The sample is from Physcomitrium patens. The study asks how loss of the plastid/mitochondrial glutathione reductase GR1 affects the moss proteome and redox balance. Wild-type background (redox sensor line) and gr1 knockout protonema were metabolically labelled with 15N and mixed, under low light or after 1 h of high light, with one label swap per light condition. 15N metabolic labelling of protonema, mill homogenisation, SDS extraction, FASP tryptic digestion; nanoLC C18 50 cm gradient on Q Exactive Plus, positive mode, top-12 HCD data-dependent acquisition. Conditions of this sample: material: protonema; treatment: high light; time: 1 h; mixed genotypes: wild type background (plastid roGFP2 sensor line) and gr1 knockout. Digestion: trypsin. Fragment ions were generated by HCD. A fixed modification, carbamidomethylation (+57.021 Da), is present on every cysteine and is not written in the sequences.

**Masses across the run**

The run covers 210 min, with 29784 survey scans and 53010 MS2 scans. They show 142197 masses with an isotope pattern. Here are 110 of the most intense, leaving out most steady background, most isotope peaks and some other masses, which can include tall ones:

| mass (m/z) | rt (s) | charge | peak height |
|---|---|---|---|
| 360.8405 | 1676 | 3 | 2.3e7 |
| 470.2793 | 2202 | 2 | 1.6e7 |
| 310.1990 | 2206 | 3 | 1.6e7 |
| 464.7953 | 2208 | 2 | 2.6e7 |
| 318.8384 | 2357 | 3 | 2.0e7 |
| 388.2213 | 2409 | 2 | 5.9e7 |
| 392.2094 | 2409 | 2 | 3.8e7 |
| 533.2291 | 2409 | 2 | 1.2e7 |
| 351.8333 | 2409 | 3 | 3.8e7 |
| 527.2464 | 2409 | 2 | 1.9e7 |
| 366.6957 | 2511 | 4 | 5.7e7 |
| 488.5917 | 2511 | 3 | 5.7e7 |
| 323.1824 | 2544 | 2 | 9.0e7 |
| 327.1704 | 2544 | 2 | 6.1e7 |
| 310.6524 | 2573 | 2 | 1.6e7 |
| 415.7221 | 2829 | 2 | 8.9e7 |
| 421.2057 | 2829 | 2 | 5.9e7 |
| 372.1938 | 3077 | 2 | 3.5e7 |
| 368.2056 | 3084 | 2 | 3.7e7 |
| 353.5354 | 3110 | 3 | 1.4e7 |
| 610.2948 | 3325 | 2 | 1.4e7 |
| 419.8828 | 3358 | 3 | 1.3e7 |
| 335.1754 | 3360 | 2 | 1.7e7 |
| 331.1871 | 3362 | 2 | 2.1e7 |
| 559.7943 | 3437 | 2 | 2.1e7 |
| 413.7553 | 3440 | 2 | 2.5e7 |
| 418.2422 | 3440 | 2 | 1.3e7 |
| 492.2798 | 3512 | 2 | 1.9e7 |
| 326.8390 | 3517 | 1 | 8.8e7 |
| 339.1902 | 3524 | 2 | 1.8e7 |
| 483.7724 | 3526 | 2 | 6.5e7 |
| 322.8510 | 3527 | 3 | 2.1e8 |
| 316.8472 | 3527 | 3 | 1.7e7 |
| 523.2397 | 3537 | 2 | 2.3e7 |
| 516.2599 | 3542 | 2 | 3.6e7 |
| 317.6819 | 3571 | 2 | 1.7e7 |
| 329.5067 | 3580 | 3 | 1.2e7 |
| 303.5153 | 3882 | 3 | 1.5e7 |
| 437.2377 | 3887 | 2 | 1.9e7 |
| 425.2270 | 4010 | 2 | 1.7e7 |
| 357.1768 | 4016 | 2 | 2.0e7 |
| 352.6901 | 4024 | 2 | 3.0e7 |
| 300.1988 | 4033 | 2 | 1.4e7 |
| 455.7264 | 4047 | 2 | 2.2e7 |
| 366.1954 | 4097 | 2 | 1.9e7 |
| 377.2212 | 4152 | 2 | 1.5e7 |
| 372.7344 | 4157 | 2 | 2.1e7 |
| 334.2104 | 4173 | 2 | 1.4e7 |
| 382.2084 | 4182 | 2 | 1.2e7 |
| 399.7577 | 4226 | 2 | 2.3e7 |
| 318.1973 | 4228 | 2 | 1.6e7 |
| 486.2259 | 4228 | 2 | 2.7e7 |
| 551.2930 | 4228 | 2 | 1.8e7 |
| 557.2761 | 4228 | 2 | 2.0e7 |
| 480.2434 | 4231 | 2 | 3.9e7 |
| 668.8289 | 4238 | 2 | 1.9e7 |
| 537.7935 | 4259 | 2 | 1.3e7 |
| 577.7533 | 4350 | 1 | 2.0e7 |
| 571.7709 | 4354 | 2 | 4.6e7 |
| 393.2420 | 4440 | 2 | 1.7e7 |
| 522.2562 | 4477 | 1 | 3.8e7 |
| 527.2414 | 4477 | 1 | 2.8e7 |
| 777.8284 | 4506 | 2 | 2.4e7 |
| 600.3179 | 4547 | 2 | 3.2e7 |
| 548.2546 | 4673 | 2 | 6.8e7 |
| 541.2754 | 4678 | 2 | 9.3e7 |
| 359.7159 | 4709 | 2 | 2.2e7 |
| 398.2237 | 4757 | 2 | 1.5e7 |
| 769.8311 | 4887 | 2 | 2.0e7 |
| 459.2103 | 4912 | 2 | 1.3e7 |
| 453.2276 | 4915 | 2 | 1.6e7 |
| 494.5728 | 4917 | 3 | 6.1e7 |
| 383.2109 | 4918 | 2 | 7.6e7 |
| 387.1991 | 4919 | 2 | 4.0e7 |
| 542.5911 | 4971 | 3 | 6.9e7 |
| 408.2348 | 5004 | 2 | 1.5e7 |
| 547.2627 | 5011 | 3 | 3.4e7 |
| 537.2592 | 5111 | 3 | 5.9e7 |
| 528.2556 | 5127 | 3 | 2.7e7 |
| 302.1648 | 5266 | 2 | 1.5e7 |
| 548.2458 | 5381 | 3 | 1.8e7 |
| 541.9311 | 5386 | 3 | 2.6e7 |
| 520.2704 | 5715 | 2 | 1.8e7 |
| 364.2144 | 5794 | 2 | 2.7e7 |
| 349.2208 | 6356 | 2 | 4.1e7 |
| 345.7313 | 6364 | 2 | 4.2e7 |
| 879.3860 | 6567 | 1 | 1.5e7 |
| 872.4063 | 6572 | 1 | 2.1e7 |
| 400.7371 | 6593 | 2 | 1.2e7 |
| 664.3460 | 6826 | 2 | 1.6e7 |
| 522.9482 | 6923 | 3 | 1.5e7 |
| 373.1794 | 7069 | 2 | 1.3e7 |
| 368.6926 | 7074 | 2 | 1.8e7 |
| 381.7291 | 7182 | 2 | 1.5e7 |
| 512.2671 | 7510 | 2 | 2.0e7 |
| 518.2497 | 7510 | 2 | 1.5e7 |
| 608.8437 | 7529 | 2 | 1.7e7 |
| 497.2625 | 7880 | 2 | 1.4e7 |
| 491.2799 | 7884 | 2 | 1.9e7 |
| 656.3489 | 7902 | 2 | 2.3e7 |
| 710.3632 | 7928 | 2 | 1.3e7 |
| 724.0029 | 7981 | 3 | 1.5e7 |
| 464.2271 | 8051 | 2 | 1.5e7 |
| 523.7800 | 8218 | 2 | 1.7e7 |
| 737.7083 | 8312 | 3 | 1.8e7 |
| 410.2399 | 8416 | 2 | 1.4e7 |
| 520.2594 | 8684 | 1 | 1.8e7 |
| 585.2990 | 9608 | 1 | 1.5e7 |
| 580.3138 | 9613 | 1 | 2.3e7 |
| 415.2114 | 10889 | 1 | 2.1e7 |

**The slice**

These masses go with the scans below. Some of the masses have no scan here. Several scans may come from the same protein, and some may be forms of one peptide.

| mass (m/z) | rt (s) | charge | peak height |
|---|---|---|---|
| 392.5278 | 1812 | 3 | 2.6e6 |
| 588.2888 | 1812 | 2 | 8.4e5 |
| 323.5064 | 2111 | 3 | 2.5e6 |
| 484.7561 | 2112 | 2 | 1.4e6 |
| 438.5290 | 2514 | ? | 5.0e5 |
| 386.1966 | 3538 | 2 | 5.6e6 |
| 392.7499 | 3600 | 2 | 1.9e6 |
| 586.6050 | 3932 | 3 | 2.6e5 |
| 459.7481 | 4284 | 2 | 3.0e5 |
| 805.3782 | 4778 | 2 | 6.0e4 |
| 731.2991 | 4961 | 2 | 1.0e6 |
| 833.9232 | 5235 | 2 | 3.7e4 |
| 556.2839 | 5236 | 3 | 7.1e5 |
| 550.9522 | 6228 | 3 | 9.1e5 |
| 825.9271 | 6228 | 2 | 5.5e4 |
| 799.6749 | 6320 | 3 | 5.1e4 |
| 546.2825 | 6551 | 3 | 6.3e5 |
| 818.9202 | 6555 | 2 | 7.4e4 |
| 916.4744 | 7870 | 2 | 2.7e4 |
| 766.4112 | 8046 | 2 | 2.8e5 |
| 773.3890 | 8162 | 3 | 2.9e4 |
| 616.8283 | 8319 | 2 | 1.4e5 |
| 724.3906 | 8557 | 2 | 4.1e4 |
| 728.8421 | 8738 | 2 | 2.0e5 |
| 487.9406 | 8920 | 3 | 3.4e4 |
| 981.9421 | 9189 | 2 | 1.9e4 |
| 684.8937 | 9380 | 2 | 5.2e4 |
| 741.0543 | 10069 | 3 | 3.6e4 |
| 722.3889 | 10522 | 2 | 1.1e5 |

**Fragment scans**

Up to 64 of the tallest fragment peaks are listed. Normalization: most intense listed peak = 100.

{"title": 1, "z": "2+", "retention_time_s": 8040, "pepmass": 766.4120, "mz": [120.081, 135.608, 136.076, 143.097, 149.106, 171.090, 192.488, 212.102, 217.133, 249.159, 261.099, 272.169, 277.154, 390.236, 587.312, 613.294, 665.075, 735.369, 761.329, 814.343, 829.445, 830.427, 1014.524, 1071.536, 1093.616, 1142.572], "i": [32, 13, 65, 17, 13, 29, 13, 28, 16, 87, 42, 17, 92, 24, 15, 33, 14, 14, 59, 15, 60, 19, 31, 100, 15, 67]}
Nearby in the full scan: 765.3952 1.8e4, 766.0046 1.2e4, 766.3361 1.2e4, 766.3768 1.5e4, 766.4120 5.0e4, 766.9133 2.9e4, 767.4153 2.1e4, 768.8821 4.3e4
Sequences that fit:
- YLIAGGGAPEIEVSR | 0.90
Ions assigned:
829.445	y7
1014.524	y10 +GGA
1071.536	y11 +G
1142.572	y12 +A
277.154	b2 +YL
390.236	b3 +I
249.159	a2
136.076	imm. Y

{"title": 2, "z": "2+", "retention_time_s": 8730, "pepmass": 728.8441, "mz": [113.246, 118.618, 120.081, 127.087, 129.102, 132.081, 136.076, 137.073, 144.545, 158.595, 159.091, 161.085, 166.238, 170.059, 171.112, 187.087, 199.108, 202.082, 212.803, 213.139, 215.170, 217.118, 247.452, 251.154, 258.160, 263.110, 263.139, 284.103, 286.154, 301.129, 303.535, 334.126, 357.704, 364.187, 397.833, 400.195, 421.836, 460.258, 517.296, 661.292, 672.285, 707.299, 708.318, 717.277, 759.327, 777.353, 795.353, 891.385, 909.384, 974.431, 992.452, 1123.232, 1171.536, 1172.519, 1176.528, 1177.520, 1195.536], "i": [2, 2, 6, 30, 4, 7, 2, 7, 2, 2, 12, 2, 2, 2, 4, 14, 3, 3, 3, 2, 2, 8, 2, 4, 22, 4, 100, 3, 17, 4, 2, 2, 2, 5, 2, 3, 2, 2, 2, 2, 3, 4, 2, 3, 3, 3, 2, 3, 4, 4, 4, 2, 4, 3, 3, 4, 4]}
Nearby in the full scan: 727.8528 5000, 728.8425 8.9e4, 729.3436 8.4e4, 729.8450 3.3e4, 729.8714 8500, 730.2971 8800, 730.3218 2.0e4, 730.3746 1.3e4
Sequences that fit:
- VWNSDDKFTTPF | 0.98
Ions assigned:
263.139	y2 +PF
364.187	y3 +T
1171.536	y10
286.154	b2 +VW
400.195	b3 +N
717.277	b6 +SDD
992.452	b8 +KF
974.431	b8-H2O
1176.528	b10-H2O
1177.520	b10-NH3
258.160	a2
171.112	internal TP-CO
199.108	internal TP
202.082	internal NS
301.129	internal WN
120.081	imm. F
159.091	imm. W

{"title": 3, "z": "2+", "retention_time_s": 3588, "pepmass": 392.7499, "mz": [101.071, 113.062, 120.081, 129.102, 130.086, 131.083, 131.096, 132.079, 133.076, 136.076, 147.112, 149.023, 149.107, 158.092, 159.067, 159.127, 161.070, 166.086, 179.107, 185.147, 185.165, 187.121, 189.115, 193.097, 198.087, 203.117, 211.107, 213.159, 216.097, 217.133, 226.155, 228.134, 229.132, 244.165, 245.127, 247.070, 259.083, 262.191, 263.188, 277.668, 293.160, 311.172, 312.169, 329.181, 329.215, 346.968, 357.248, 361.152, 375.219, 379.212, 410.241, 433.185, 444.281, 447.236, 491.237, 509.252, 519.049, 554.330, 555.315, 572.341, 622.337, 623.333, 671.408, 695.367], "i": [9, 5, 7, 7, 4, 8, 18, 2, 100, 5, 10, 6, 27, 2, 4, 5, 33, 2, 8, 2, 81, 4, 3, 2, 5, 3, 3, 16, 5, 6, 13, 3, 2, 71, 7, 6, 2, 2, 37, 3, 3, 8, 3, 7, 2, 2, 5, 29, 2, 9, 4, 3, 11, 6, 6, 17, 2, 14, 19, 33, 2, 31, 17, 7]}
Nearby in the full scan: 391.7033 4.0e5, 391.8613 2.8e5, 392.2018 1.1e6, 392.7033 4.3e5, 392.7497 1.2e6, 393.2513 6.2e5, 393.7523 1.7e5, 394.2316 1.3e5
Sequences that fit:
- LVQSLPK | 0.98
Ions assigned:
147.112	y1 +K
244.165	y2 +P
357.248	y3 +L
444.281	y4 +S
572.341	y5 +Q
671.408	y6 +V
213.159	b2 +LV
129.102	y1-H2O
130.086	y1-NH3
226.155	y2-H2O
554.330	y5-H2O
555.315	y5-NH3
277.668	y5-H2O 2+
410.241	b4-H2O
185.165	a2
311.172	internal QSL-H2O
329.181	internal QSL
101.071	imm. Q

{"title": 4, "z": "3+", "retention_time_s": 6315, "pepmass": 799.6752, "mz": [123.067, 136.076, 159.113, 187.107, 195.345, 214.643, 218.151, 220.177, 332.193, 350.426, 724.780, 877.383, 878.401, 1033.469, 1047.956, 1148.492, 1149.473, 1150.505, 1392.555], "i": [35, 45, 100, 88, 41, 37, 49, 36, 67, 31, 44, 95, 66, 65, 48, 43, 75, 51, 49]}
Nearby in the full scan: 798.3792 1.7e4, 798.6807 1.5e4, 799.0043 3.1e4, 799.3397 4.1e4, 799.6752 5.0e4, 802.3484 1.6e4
Sequences that fit:
- VSNN[+0.9840]GYMHVDEDGVDDSEVNAK as its M+2 isotope | 0.75
- VSN[+0.9840]NGYMHVDEDGVDDSEVNAK as its M+2 isotope | 0.15
Ions assigned, taking the likeliest candidate:
218.151	y2 +AK
332.193	y3 +N
877.383	y8
1033.469	y10 +GV
1148.492	y11 +D
1392.555	y13 +DE
187.107	b2 +VS
159.113	a2
136.076	imm. Y

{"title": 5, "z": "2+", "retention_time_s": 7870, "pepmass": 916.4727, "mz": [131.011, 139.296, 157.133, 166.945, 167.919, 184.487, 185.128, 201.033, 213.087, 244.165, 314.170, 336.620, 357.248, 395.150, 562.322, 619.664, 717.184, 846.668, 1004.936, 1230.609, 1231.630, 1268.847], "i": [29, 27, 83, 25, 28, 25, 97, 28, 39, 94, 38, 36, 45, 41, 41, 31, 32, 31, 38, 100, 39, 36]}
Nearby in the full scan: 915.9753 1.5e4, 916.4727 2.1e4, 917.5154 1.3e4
Sequences that fit:
- AIETSVSENAETEILPK as its M+1 isotope | 0.90
Ions assigned:
244.165	y2 +PK
357.248	y3 +L
1230.609	y11
185.128	b2 +AI
314.170	b3 +E
157.133	a2

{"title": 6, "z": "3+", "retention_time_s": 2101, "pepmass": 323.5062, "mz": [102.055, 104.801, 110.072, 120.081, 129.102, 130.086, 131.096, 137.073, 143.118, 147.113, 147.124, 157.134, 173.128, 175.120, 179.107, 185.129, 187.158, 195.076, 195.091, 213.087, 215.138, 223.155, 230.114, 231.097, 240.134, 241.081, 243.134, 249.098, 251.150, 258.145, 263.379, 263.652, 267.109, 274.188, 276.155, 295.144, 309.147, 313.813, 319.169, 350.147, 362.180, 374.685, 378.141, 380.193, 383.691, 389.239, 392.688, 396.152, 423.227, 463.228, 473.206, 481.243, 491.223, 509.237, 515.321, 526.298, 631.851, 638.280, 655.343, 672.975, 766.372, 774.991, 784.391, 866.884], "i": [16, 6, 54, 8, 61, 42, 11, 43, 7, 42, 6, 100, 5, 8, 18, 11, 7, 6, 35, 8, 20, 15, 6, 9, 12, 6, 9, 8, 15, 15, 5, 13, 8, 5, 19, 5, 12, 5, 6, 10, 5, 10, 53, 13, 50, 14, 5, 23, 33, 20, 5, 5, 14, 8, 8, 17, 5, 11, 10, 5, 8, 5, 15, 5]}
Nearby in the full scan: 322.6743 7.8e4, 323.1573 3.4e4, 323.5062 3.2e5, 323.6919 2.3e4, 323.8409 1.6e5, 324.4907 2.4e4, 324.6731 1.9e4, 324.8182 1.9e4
Sequences that fit:
- AIEEHIEK | 0.99
Ions assigned:
147.113	y1 +K
276.155	y2 +E
389.239	y3 +I
526.298	y4 +H
263.652	y4 2+
655.343	y5 +E
784.391	y6 +E
185.129	b2 +AI
129.102	y1-H2O
130.086	y1-NH3
258.145	y2-H2O
319.169	y5-H2O 2+
766.372	y6-H2O
383.691	y6-H2O 2+
157.134	a2
215.138	internal IE-CO
223.155	internal HI-CO
243.134	internal IE
249.098	internal EH-H2O
251.150	internal HI
267.109	internal EH
362.180	internal EHI-H2O
378.141	internal EEH-H2O
380.193	internal EHI
396.152	internal EEH
509.237	internal IEEH
102.055	imm. E
110.072	imm. H

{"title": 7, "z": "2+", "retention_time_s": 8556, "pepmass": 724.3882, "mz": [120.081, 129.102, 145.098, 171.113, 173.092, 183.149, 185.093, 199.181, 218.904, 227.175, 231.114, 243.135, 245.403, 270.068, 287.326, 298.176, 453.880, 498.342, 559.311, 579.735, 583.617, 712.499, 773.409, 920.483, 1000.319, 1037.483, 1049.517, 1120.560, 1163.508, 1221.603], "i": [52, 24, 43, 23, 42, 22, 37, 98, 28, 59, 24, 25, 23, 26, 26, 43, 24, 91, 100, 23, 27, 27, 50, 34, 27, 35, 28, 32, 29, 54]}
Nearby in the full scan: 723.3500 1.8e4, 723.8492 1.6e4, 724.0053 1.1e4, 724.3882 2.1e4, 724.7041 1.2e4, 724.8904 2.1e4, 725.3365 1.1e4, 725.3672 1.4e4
Sequences that fit:
- LLTAEFVDPSEVK | 0.99
Ions assigned:
559.311	y5
773.409	y7 +VD
920.483	y8 +F
1049.517	y9 +E
1120.560	y10 +A
1221.603	y11 +T
227.175	b2 +LL
129.102	y1-H2O
199.181	a2
145.098	internal TA-CO
173.092	internal TA
185.093	internal PS
120.081	imm. F

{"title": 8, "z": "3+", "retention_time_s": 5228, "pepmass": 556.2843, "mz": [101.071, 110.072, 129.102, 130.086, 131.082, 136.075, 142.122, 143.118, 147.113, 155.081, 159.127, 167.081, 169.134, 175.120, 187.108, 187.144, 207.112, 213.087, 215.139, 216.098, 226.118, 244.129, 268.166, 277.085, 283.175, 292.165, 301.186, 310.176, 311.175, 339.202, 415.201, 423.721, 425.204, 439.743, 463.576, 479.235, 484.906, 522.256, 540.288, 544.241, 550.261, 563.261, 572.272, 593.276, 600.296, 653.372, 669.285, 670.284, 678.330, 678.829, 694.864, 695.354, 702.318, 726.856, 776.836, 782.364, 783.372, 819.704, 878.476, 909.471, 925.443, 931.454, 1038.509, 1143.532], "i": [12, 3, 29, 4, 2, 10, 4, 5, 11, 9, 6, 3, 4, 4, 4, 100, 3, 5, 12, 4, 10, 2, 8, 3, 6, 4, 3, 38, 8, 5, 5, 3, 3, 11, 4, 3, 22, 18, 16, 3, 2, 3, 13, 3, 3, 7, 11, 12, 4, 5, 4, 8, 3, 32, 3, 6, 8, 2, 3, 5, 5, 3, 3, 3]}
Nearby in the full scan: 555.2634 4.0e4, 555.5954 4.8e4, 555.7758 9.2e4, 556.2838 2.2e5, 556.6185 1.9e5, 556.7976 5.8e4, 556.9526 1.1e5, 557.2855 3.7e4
Sequences that fit:
- TIPGLM[+15.9949]EGTTKPDYK | 0.99
Ions assigned:
147.113	y1 +K
310.176	y2 +Y
425.204	y3 +D
522.256	y4 +P
909.471	y8
1038.509	y9 +E
593.276	y10 2+ +M[+15.9949]
678.330	y12 2+ +GL
726.856	y13 2+ +P
484.906	y13 3+
215.139	b2 +TI
129.102	y1-H2O
130.086	y1-NH3
292.165	y2-H2O
187.144	a2
155.081	internal PG
213.087	internal PD
268.166	internal IPG
277.085	internal M[+15.9949]E
415.201	internal PGLM[+15.9949]
544.241	internal PGLM[+15.9949]E
136.075	imm. Y
678.829	y12 2+ M+1

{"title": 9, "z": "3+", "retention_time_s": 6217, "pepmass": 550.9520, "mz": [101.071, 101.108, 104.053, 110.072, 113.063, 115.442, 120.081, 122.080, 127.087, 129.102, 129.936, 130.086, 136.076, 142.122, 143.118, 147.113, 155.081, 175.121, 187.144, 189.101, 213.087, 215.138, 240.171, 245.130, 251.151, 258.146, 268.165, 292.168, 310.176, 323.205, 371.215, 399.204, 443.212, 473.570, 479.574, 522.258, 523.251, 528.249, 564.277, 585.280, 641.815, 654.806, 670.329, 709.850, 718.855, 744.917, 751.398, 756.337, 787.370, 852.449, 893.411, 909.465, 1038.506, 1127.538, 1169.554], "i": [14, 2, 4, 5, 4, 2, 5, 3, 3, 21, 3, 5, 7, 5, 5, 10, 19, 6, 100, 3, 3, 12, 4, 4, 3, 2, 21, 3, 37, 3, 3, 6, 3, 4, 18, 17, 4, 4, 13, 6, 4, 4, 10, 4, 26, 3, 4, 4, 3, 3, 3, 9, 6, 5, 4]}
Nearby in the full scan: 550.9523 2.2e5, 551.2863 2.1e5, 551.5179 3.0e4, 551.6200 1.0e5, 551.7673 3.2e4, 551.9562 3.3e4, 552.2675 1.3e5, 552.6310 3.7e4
Compared with scan 8, the neutral mass is about 16.00 Da lighter. Shared peaks include scan 8's b2, y1, y2, y4, y8 and y9. Shifted by that mass, divided by the ion's charge: scan 8's y10 2+ to 585.280, y12 2+ to 670.329, y13 2+ to 718.855, y13 3+ to 479.574.
Sequences that fit:
- TIPGLMEGTTKPDYK | 0.99
Ions assigned:
147.113	y1 +K
310.176	y2 +Y
522.258	y4 +PD
751.398	y6 +TK
852.449	y7 +T
909.465	y8 +G
1038.506	y9 +E
1169.554	y10 +M
585.280	y10 2+
641.815	y11 2+ +L
670.329	y12 2+ +G
718.855	y13 2+ +P
479.574	y13 3+
215.138	b2 +TI
129.102	y1-H2O
130.086	y1-NH3
292.168	y2-H2O
709.850	y13-H2O 2+
187.144	a2
127.087	internal PG-CO
155.081	internal PG
213.087	internal PD
245.130	internal LM
268.165	internal IPG
399.204	internal PGLM
528.249	internal PGLME
101.108	imm. K
104.053	imm. M
136.076	imm. Y

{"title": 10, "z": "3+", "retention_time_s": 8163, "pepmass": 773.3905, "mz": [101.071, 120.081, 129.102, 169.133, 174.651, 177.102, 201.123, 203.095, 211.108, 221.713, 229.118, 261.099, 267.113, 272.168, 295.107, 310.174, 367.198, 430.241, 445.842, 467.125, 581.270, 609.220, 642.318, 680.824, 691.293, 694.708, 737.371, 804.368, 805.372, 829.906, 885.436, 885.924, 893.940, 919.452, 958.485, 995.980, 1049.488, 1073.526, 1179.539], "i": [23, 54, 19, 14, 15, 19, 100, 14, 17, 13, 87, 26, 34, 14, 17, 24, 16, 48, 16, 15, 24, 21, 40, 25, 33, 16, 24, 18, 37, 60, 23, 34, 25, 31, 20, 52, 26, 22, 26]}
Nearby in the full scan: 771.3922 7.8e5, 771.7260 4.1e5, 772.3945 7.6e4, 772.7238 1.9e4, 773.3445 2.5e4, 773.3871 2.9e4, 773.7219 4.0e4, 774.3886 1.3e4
Sequences that fit:
- EVVGFQGQLTWDTSKPDGTPR | 0.90
Ions assigned:
272.168	y2 +PR
430.241	y4 +GT
642.318	y6 +PD
1073.526	y10
680.824	y12 2+ +TW
737.371	y13 2+ +L
829.906	y15 2+ +GQ
893.940	y16 2+ +Q
995.980	y18 2+ +GF
229.118	b2 +EV
958.485	b9
885.436	y16-NH3 2+
211.108	b2-H2O
310.174	b3-H2O
367.198	b4-H2O
201.123	a2
101.071	imm. Q
120.081	imm. F

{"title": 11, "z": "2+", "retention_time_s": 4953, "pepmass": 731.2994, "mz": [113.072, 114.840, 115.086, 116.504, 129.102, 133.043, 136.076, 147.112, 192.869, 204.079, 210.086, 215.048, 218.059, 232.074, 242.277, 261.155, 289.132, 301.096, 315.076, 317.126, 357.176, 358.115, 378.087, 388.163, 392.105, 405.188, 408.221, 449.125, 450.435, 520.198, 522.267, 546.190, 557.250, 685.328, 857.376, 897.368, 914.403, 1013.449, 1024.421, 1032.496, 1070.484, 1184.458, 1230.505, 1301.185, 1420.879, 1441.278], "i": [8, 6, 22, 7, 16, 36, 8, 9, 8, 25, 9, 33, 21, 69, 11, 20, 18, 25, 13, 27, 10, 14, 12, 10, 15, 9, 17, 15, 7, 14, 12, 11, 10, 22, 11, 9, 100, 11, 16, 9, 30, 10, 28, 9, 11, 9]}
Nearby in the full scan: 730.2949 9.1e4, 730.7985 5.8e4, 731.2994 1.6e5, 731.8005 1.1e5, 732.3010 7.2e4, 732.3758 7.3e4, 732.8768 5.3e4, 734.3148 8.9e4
Sequences that fit:
- ACCGVGGDYNFNK | 0.99
Ions assigned:
147.112	y1 +K
261.155	y2 +N
408.221	y3 +F
522.267	y4 +N
685.328	y5 +Y
857.376	y7 +GD
914.403	y8 +G
1070.484	y10 +GV
1230.505	y11 +C
232.074	b2 +AC
392.105	b3 +C
449.125	b4 +G
129.102	y1-H2O
897.368	y8-NH3
204.079	a2
218.059	internal CG
317.126	internal CGV
378.087	internal CCG
133.043	imm. C(cam)
136.076	imm. Y

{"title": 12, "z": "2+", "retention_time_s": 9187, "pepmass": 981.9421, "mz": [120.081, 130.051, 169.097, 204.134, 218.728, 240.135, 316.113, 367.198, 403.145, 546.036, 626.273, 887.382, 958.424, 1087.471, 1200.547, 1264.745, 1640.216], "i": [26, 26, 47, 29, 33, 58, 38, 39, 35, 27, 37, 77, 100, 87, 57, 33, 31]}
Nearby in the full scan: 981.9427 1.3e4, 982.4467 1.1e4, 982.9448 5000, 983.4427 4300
Sequences that fit:
- VSAEDFNLEAFNSGDYGK | 0.90
Ions assigned:
204.134	y2 +GK
367.198	y3 +Y
626.273	y6 +SGD
887.382	y8 +FN
958.424	y9 +A
1087.471	y10 +E
1200.547	y11 +L
169.097	b2-H2O
240.135	b3-H2O
316.113	internal AED
403.145	internal SAED
120.081	imm. F

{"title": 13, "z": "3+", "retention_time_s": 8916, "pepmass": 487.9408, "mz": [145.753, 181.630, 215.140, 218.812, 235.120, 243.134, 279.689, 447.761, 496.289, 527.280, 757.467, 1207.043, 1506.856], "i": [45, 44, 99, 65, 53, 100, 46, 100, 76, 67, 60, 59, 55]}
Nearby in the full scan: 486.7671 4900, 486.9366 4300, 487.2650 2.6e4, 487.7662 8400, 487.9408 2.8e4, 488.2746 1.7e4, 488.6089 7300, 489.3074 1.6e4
Sequences that fit:
- LELDPHLEALVGR | 0.90
Ions assigned:
757.467	y7
447.761	y8 2+ +H
496.289	y9 2+ +P
243.134	b2 +LE
215.140	a2
235.120	internal PH

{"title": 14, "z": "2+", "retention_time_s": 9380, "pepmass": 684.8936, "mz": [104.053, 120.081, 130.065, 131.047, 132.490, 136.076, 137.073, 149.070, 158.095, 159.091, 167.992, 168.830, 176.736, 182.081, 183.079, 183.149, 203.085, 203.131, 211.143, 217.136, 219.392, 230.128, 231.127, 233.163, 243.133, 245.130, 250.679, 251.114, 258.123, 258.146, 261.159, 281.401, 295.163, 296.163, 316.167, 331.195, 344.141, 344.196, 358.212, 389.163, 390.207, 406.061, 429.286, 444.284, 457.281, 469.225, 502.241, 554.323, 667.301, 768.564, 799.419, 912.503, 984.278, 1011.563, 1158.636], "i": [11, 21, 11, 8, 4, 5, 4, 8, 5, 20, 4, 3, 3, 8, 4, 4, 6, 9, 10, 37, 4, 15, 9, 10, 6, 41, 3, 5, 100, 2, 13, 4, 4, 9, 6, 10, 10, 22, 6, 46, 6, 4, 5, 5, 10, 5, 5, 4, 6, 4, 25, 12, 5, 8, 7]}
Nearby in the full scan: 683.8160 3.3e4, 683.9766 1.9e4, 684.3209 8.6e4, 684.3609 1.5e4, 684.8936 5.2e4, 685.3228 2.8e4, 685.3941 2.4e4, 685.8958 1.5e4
Sequences that fit:
- IPFVLPEELPSK | 0.99
Ions assigned:
331.195	y3 +PSK
444.284	y4 +L
799.419	y7 +PEE
912.503	y8 +L
1011.563	y9 +V
1158.636	y10 +F
211.143	b2 +IP
358.212	b3 +F
457.281	b4 +V
183.149	a2
429.286	a4
120.081	imm. F

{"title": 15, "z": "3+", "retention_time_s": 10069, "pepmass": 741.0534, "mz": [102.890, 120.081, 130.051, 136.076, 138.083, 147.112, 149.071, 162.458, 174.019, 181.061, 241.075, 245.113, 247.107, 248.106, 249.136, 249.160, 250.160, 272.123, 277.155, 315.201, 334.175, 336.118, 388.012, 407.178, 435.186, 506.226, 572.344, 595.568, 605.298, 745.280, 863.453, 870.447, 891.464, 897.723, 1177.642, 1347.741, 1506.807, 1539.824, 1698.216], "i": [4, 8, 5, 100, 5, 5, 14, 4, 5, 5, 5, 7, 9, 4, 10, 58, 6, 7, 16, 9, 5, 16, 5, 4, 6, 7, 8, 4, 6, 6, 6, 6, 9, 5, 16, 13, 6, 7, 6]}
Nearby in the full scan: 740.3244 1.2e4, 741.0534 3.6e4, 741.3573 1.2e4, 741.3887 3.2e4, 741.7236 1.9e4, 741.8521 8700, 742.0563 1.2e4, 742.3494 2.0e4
Sequences that fit:
- LYYGDVYAVYTDILKEPAK | 0.90
Ions assigned:
147.112	y1 +K
315.201	y3 +PA
572.344	y5 +KE
1177.642	y10
1347.741	y12 +AV
891.464	y16 2+
277.155	b2 +LY
249.160	a2
272.123	internal GDV
334.175	internal VYA
336.118	internal YGD
435.186	internal YGDV
136.076	imm. Y

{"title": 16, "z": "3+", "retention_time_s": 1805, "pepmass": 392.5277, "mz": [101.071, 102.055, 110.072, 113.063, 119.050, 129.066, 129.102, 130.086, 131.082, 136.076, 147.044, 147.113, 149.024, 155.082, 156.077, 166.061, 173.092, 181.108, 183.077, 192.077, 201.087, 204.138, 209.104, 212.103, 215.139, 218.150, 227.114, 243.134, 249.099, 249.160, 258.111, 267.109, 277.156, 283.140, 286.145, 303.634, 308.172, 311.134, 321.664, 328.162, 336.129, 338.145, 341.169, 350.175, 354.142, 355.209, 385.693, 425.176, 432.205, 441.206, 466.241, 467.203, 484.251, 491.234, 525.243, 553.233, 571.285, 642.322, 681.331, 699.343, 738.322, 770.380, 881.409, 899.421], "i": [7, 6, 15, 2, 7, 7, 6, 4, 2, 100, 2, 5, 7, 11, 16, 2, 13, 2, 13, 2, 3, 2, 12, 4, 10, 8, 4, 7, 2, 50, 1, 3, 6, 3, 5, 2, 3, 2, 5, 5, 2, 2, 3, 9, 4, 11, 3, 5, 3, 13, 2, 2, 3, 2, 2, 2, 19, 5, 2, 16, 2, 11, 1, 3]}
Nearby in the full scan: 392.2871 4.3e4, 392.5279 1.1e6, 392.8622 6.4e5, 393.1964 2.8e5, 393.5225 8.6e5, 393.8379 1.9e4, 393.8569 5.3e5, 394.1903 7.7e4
Sequences that fit:
- YIEAGASEHAK | 0.99
Ions assigned:
147.113	y1 +K
218.150	y2 +A
355.209	y3 +H
484.251	y4 +E
571.285	y5 +S
286.145	y5 2+
642.322	y6 +A
321.664	y6 2+
699.343	y7 +G
350.175	y7 2+
770.380	y8 +A
385.693	y8 2+
899.421	y9 +E
277.156	b2 +YI
129.102	y1-H2O
130.086	y1-NH3
466.241	y4-H2O
681.331	y7-H2O
341.169	y7-H2O 2+
881.409	y9-H2O
441.206	y9-H2O 2+
249.160	a2
101.071	internal AG-CO
129.066	internal AG
173.092	internal EA-CO
181.108	internal HA-CO
183.077	internal EA-H2O
201.087	internal EA
209.104	internal HA
215.139	internal IE-CO
243.134	internal IE
249.099	internal EH-H2O
258.111	internal EAG
267.109	internal EH
336.129	internal SEH-H2O
338.145	internal EHA
354.142	internal SEH
425.176	internal ASEH
102.055	imm. E
110.072	imm. H
136.076	imm. Y

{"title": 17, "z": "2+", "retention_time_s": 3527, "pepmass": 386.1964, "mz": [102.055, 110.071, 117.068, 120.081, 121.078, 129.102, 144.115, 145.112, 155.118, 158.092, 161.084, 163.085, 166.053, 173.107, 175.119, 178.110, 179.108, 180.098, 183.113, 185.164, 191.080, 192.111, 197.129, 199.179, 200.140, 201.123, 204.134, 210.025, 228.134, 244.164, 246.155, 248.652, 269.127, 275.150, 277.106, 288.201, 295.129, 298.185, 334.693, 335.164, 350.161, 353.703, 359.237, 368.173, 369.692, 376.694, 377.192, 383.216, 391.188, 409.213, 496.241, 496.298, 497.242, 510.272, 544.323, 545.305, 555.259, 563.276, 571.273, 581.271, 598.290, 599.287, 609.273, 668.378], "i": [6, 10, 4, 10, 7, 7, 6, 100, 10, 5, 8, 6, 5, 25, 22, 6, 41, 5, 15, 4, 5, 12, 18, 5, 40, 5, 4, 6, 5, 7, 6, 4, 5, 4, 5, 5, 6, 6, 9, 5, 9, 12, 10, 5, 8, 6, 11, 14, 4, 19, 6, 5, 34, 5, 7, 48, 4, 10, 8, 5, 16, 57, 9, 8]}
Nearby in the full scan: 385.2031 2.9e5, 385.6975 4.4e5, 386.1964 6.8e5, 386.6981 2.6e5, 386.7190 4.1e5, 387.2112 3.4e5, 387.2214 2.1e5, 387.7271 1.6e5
Sequences that fit: no peptide assigned

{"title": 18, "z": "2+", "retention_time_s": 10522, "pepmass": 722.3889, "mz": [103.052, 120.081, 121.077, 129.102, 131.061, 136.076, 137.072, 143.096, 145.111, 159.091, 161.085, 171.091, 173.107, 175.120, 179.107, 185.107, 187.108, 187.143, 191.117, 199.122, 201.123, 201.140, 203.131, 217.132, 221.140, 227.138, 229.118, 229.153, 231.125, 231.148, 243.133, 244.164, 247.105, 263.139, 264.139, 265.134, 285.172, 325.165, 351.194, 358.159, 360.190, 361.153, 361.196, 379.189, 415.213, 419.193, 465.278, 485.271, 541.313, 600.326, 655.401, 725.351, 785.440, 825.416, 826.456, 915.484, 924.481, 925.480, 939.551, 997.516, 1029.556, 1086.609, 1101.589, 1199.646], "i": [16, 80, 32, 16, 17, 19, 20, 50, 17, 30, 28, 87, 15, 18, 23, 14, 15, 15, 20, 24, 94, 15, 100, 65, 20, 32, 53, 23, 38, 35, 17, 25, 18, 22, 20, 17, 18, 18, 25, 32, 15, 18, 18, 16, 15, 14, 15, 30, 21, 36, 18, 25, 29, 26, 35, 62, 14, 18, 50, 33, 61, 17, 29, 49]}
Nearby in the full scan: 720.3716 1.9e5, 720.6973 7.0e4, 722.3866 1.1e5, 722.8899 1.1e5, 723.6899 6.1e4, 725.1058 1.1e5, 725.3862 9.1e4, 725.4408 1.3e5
Sequences that fit:
- DLEFLDILGPSPK | 0.99
Ions assigned:
244.164	y2 +PK
485.271	y5 +GPS
826.456	y8 +DIL
939.551	y9 +L
1086.609	y10 +F
229.118	b2 +DL
358.159	b3 +E
129.102	y1-H2O
227.138	y2-NH3
201.123	a2
120.081	imm. F

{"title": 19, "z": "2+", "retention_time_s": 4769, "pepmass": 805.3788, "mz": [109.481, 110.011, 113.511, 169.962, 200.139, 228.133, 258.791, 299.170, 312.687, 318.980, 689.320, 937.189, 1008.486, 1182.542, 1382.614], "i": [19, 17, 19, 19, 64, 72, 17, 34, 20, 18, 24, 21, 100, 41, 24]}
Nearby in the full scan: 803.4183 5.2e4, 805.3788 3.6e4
Sequences that fit:
- NLAESSPYTSAQDAR | 0.90
Ions assigned:
1008.486	y9
1182.542	y11 +SS
1382.614	y13 +AE
228.133	b2 +NL
299.170	b3 +A
200.139	a2

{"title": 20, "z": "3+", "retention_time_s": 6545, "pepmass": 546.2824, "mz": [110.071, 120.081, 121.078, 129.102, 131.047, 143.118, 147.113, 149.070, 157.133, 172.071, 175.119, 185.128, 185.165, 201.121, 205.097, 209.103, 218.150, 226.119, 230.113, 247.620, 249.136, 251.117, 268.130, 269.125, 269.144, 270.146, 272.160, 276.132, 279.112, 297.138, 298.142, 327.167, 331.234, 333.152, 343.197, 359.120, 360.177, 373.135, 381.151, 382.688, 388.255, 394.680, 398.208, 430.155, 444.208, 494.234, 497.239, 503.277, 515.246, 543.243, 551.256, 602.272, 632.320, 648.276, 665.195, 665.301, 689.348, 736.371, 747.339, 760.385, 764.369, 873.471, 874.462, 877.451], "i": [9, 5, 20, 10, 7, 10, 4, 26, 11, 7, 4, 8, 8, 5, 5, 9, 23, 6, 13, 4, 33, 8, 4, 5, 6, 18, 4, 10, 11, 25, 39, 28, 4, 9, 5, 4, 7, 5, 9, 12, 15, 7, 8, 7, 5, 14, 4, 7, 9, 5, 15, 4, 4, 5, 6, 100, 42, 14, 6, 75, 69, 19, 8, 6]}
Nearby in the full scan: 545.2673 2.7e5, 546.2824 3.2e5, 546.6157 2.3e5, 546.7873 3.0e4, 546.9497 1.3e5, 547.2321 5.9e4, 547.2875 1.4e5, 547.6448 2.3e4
Sequences that fit:
- HAGDLGNVIAGEDGIAK | 0.99
Ions assigned:
147.113	y1 +K
218.150	y2 +A
331.234	y3 +I
388.255	y4 +G
503.277	y5 +D
632.320	y6 +E
689.348	y7 +G
760.385	y8 +A
873.471	y9 +I
209.103	b2 +HA
381.151	b4 +GD
494.234	b5 +L
247.620	b5 2+
551.256	b6 +G
276.132	b6 2+
665.301	b7 +N
333.152	b7 2+
764.369	b8 +V
382.688	b8 2+
877.451	b9 +I
129.102	y1-H2O
201.121	y2-NH3
648.276	b7-NH3
747.339	b8-NH3
736.371	a8
157.133	internal IA-CO
172.071	internal GN
185.128	internal IA
359.120	internal GEDG
373.135	internal AGED
110.071	imm. H

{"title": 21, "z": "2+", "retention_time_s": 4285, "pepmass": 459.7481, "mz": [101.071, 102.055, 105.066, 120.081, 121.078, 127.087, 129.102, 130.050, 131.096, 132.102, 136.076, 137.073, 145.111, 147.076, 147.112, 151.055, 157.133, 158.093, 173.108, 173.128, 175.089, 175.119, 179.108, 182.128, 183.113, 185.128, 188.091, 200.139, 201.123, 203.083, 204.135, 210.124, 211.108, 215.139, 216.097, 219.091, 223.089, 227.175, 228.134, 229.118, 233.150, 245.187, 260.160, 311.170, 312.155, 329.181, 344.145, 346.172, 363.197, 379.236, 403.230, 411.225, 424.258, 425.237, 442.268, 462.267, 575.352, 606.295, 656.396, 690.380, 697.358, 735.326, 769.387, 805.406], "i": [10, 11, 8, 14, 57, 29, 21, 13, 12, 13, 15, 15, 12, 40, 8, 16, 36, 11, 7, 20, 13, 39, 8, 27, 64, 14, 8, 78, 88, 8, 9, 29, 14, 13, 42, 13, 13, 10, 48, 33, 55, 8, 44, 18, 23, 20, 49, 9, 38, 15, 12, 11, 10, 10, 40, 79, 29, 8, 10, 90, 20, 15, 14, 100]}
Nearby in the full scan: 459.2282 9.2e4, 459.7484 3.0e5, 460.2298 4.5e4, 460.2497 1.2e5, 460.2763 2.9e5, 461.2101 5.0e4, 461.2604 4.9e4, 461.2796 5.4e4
Sequences that fit:
- IDDIVSTR | 0.99
Ions assigned:
175.119	y1 +R
363.197	y3 +ST
462.267	y4 +V
575.352	y5 +I
690.380	y6 +D
805.406	y7 +D
229.118	b2 +ID
344.145	b3 +D
158.093	y1-NH3
346.172	y3-NH3
211.108	b2-H2O
201.123	a2

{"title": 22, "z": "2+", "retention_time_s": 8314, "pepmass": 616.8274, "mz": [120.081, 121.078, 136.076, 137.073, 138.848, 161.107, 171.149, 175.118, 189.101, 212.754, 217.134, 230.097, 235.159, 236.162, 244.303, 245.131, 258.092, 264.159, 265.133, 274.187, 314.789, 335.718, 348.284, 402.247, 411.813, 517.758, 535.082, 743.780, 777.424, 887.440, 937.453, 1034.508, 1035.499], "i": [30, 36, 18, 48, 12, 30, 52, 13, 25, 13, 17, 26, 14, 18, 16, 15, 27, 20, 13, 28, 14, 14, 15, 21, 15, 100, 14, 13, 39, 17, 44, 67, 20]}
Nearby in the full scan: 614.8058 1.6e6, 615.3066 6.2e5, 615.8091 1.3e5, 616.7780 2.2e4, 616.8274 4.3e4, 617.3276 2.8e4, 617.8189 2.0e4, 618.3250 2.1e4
Sequences that fit:
- VVPCDFIGAVR | 0.99
Ions assigned:
175.118	y1 +R
274.187	y2 +V
402.247	y4 +GA
777.424	y7 +DFI
937.453	y8 +C
1034.508	y9 +P
517.758	y9 2+
171.149	a2
230.097	internal PC-CO
258.092	internal PC
120.081	imm. F

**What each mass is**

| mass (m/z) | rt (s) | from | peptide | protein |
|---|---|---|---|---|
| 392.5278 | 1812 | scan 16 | YIEAGASEHAK | H(+)-exporting diphosphatase (A0A2K1L6L4) |
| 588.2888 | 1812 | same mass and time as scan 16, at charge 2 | YIEAGASEHAK | H(+)-exporting diphosphatase (A0A2K1L6L4) |
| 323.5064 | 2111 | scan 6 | AIEEHIEK | gdslll |
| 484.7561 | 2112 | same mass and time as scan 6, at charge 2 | AIEEHIEK | gdslll |
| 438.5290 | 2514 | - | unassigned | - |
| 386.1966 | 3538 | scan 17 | unassigned | - |
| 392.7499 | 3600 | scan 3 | LVQSLPK | gdslll |
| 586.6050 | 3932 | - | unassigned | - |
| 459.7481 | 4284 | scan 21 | IDDIVSTR | T-complex protein 1 subunit delta (A9T431) |
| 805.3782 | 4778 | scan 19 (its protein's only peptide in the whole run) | NLAESSPYTSAQDAR | Apoptosis inhibitor 5 (A0A7I4D9Z4) (rests on one peptide) |
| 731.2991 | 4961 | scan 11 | ACCGVGGDYNFNK | gdslll |
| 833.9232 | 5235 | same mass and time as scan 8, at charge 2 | TIPGLM[+15.9949]EGTTKPDYK | H(+)-exporting diphosphatase (A0A2K1L6L4) |
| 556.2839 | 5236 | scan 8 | TIPGLM[+15.9949]EGTTKPDYK | H(+)-exporting diphosphatase (A0A2K1L6L4) |
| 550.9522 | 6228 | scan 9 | TIPGLMEGTTKPDYK | H(+)-exporting diphosphatase (A0A2K1L6L4) |
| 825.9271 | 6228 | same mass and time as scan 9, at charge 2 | TIPGLMEGTTKPDYK | H(+)-exporting diphosphatase (A0A2K1L6L4) |
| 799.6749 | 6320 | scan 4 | VSNN[+0.9840]GYMHVDEDGVDDSEVNAK as its M+2 isotope (uncertain) | a variant or close relative of H(+)-exporting diphosphatase (A0A2K1L6L4) |
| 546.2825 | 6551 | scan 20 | HAGDLGNVIAGEDGIAK | Superoxide dismutase [Cu-Zn] (A9RN26) |
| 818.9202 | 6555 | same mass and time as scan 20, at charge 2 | HAGDLGNVIAGEDGIAK | Superoxide dismutase [Cu-Zn] (A9RN26) |
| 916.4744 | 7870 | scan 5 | AIETSVSENAETEILPK as its M+1 isotope | Alpha-1,4 glucan phosphorylase (A0A2K1KH00) |
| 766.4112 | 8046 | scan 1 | YLIAGGGAPEIEVSR | T-complex protein 1 subunit delta (A9T431) |
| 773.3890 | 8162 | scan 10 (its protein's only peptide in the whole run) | EVVGFQGQLTWDTSKPDGTPR | GDP-L-fucose synthase (A9TR20) (rests on one peptide) |
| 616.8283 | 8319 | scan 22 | VVPCDFIGAVR | Glucose-6-phosphate isomerase (A0A7I4B9Z0) |
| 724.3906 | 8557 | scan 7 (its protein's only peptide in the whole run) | LLTAEFVDPSEVK | SAP domain-containing protein (A9TNC4) (rests on one peptide) |
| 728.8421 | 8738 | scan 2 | VWNSDDKFTTPF | gdslll |
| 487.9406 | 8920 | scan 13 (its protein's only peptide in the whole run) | LELDPHLEALVGR | non-specific serine/threonine protein kinase (A9T4Y7) (rests on one peptide) |
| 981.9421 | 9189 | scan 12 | VSAEDFNLEAFNSGDYGK | Alpha-1,4 glucan phosphorylase (A0A2K1KH00) |
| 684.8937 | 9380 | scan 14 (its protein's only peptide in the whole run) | IPFVLPEELPSK | NAD(P)H-hydrate epimerase (A0A7I4D2Z9) (rests on one peptide) |
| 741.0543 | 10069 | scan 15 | LYYGDVYAVYTDILKEPAK | gdslll |
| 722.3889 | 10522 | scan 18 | DLEFLDILGPSPK | SMP-30/Gluconolactonase/LRE-like region domain-containing protein (A0A2K1KQD2) |

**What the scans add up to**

- Scans 1 and 21: 2 peptides of T-complex protein 1 subunit delta (LOC112275283, A9T431). These scans cover residues 410-424 and 522-529 of its 529 residues.
- Scans 2, 3, 6, 11 and 15: 5 peptides of GDSL-like lipase (gdslll, Q4A3V3). These scans cover residues 123-134, 164-170, 212-219, 303-321 and 330-342 of its 415 residues.
- Scans 4, 8, 9 and 16: 3 peptides of H(+)-exporting diphosphatase (PHYPA_000091, A0A2K1L6L4) or of its close relatives.
- Scans 5 and 12: 2 peptides of Alpha-1,4 glucan phosphorylase (LOC112283656, A0A2K1KH00). These scans cover residues 68-84 and 317-334 of its 987 residues.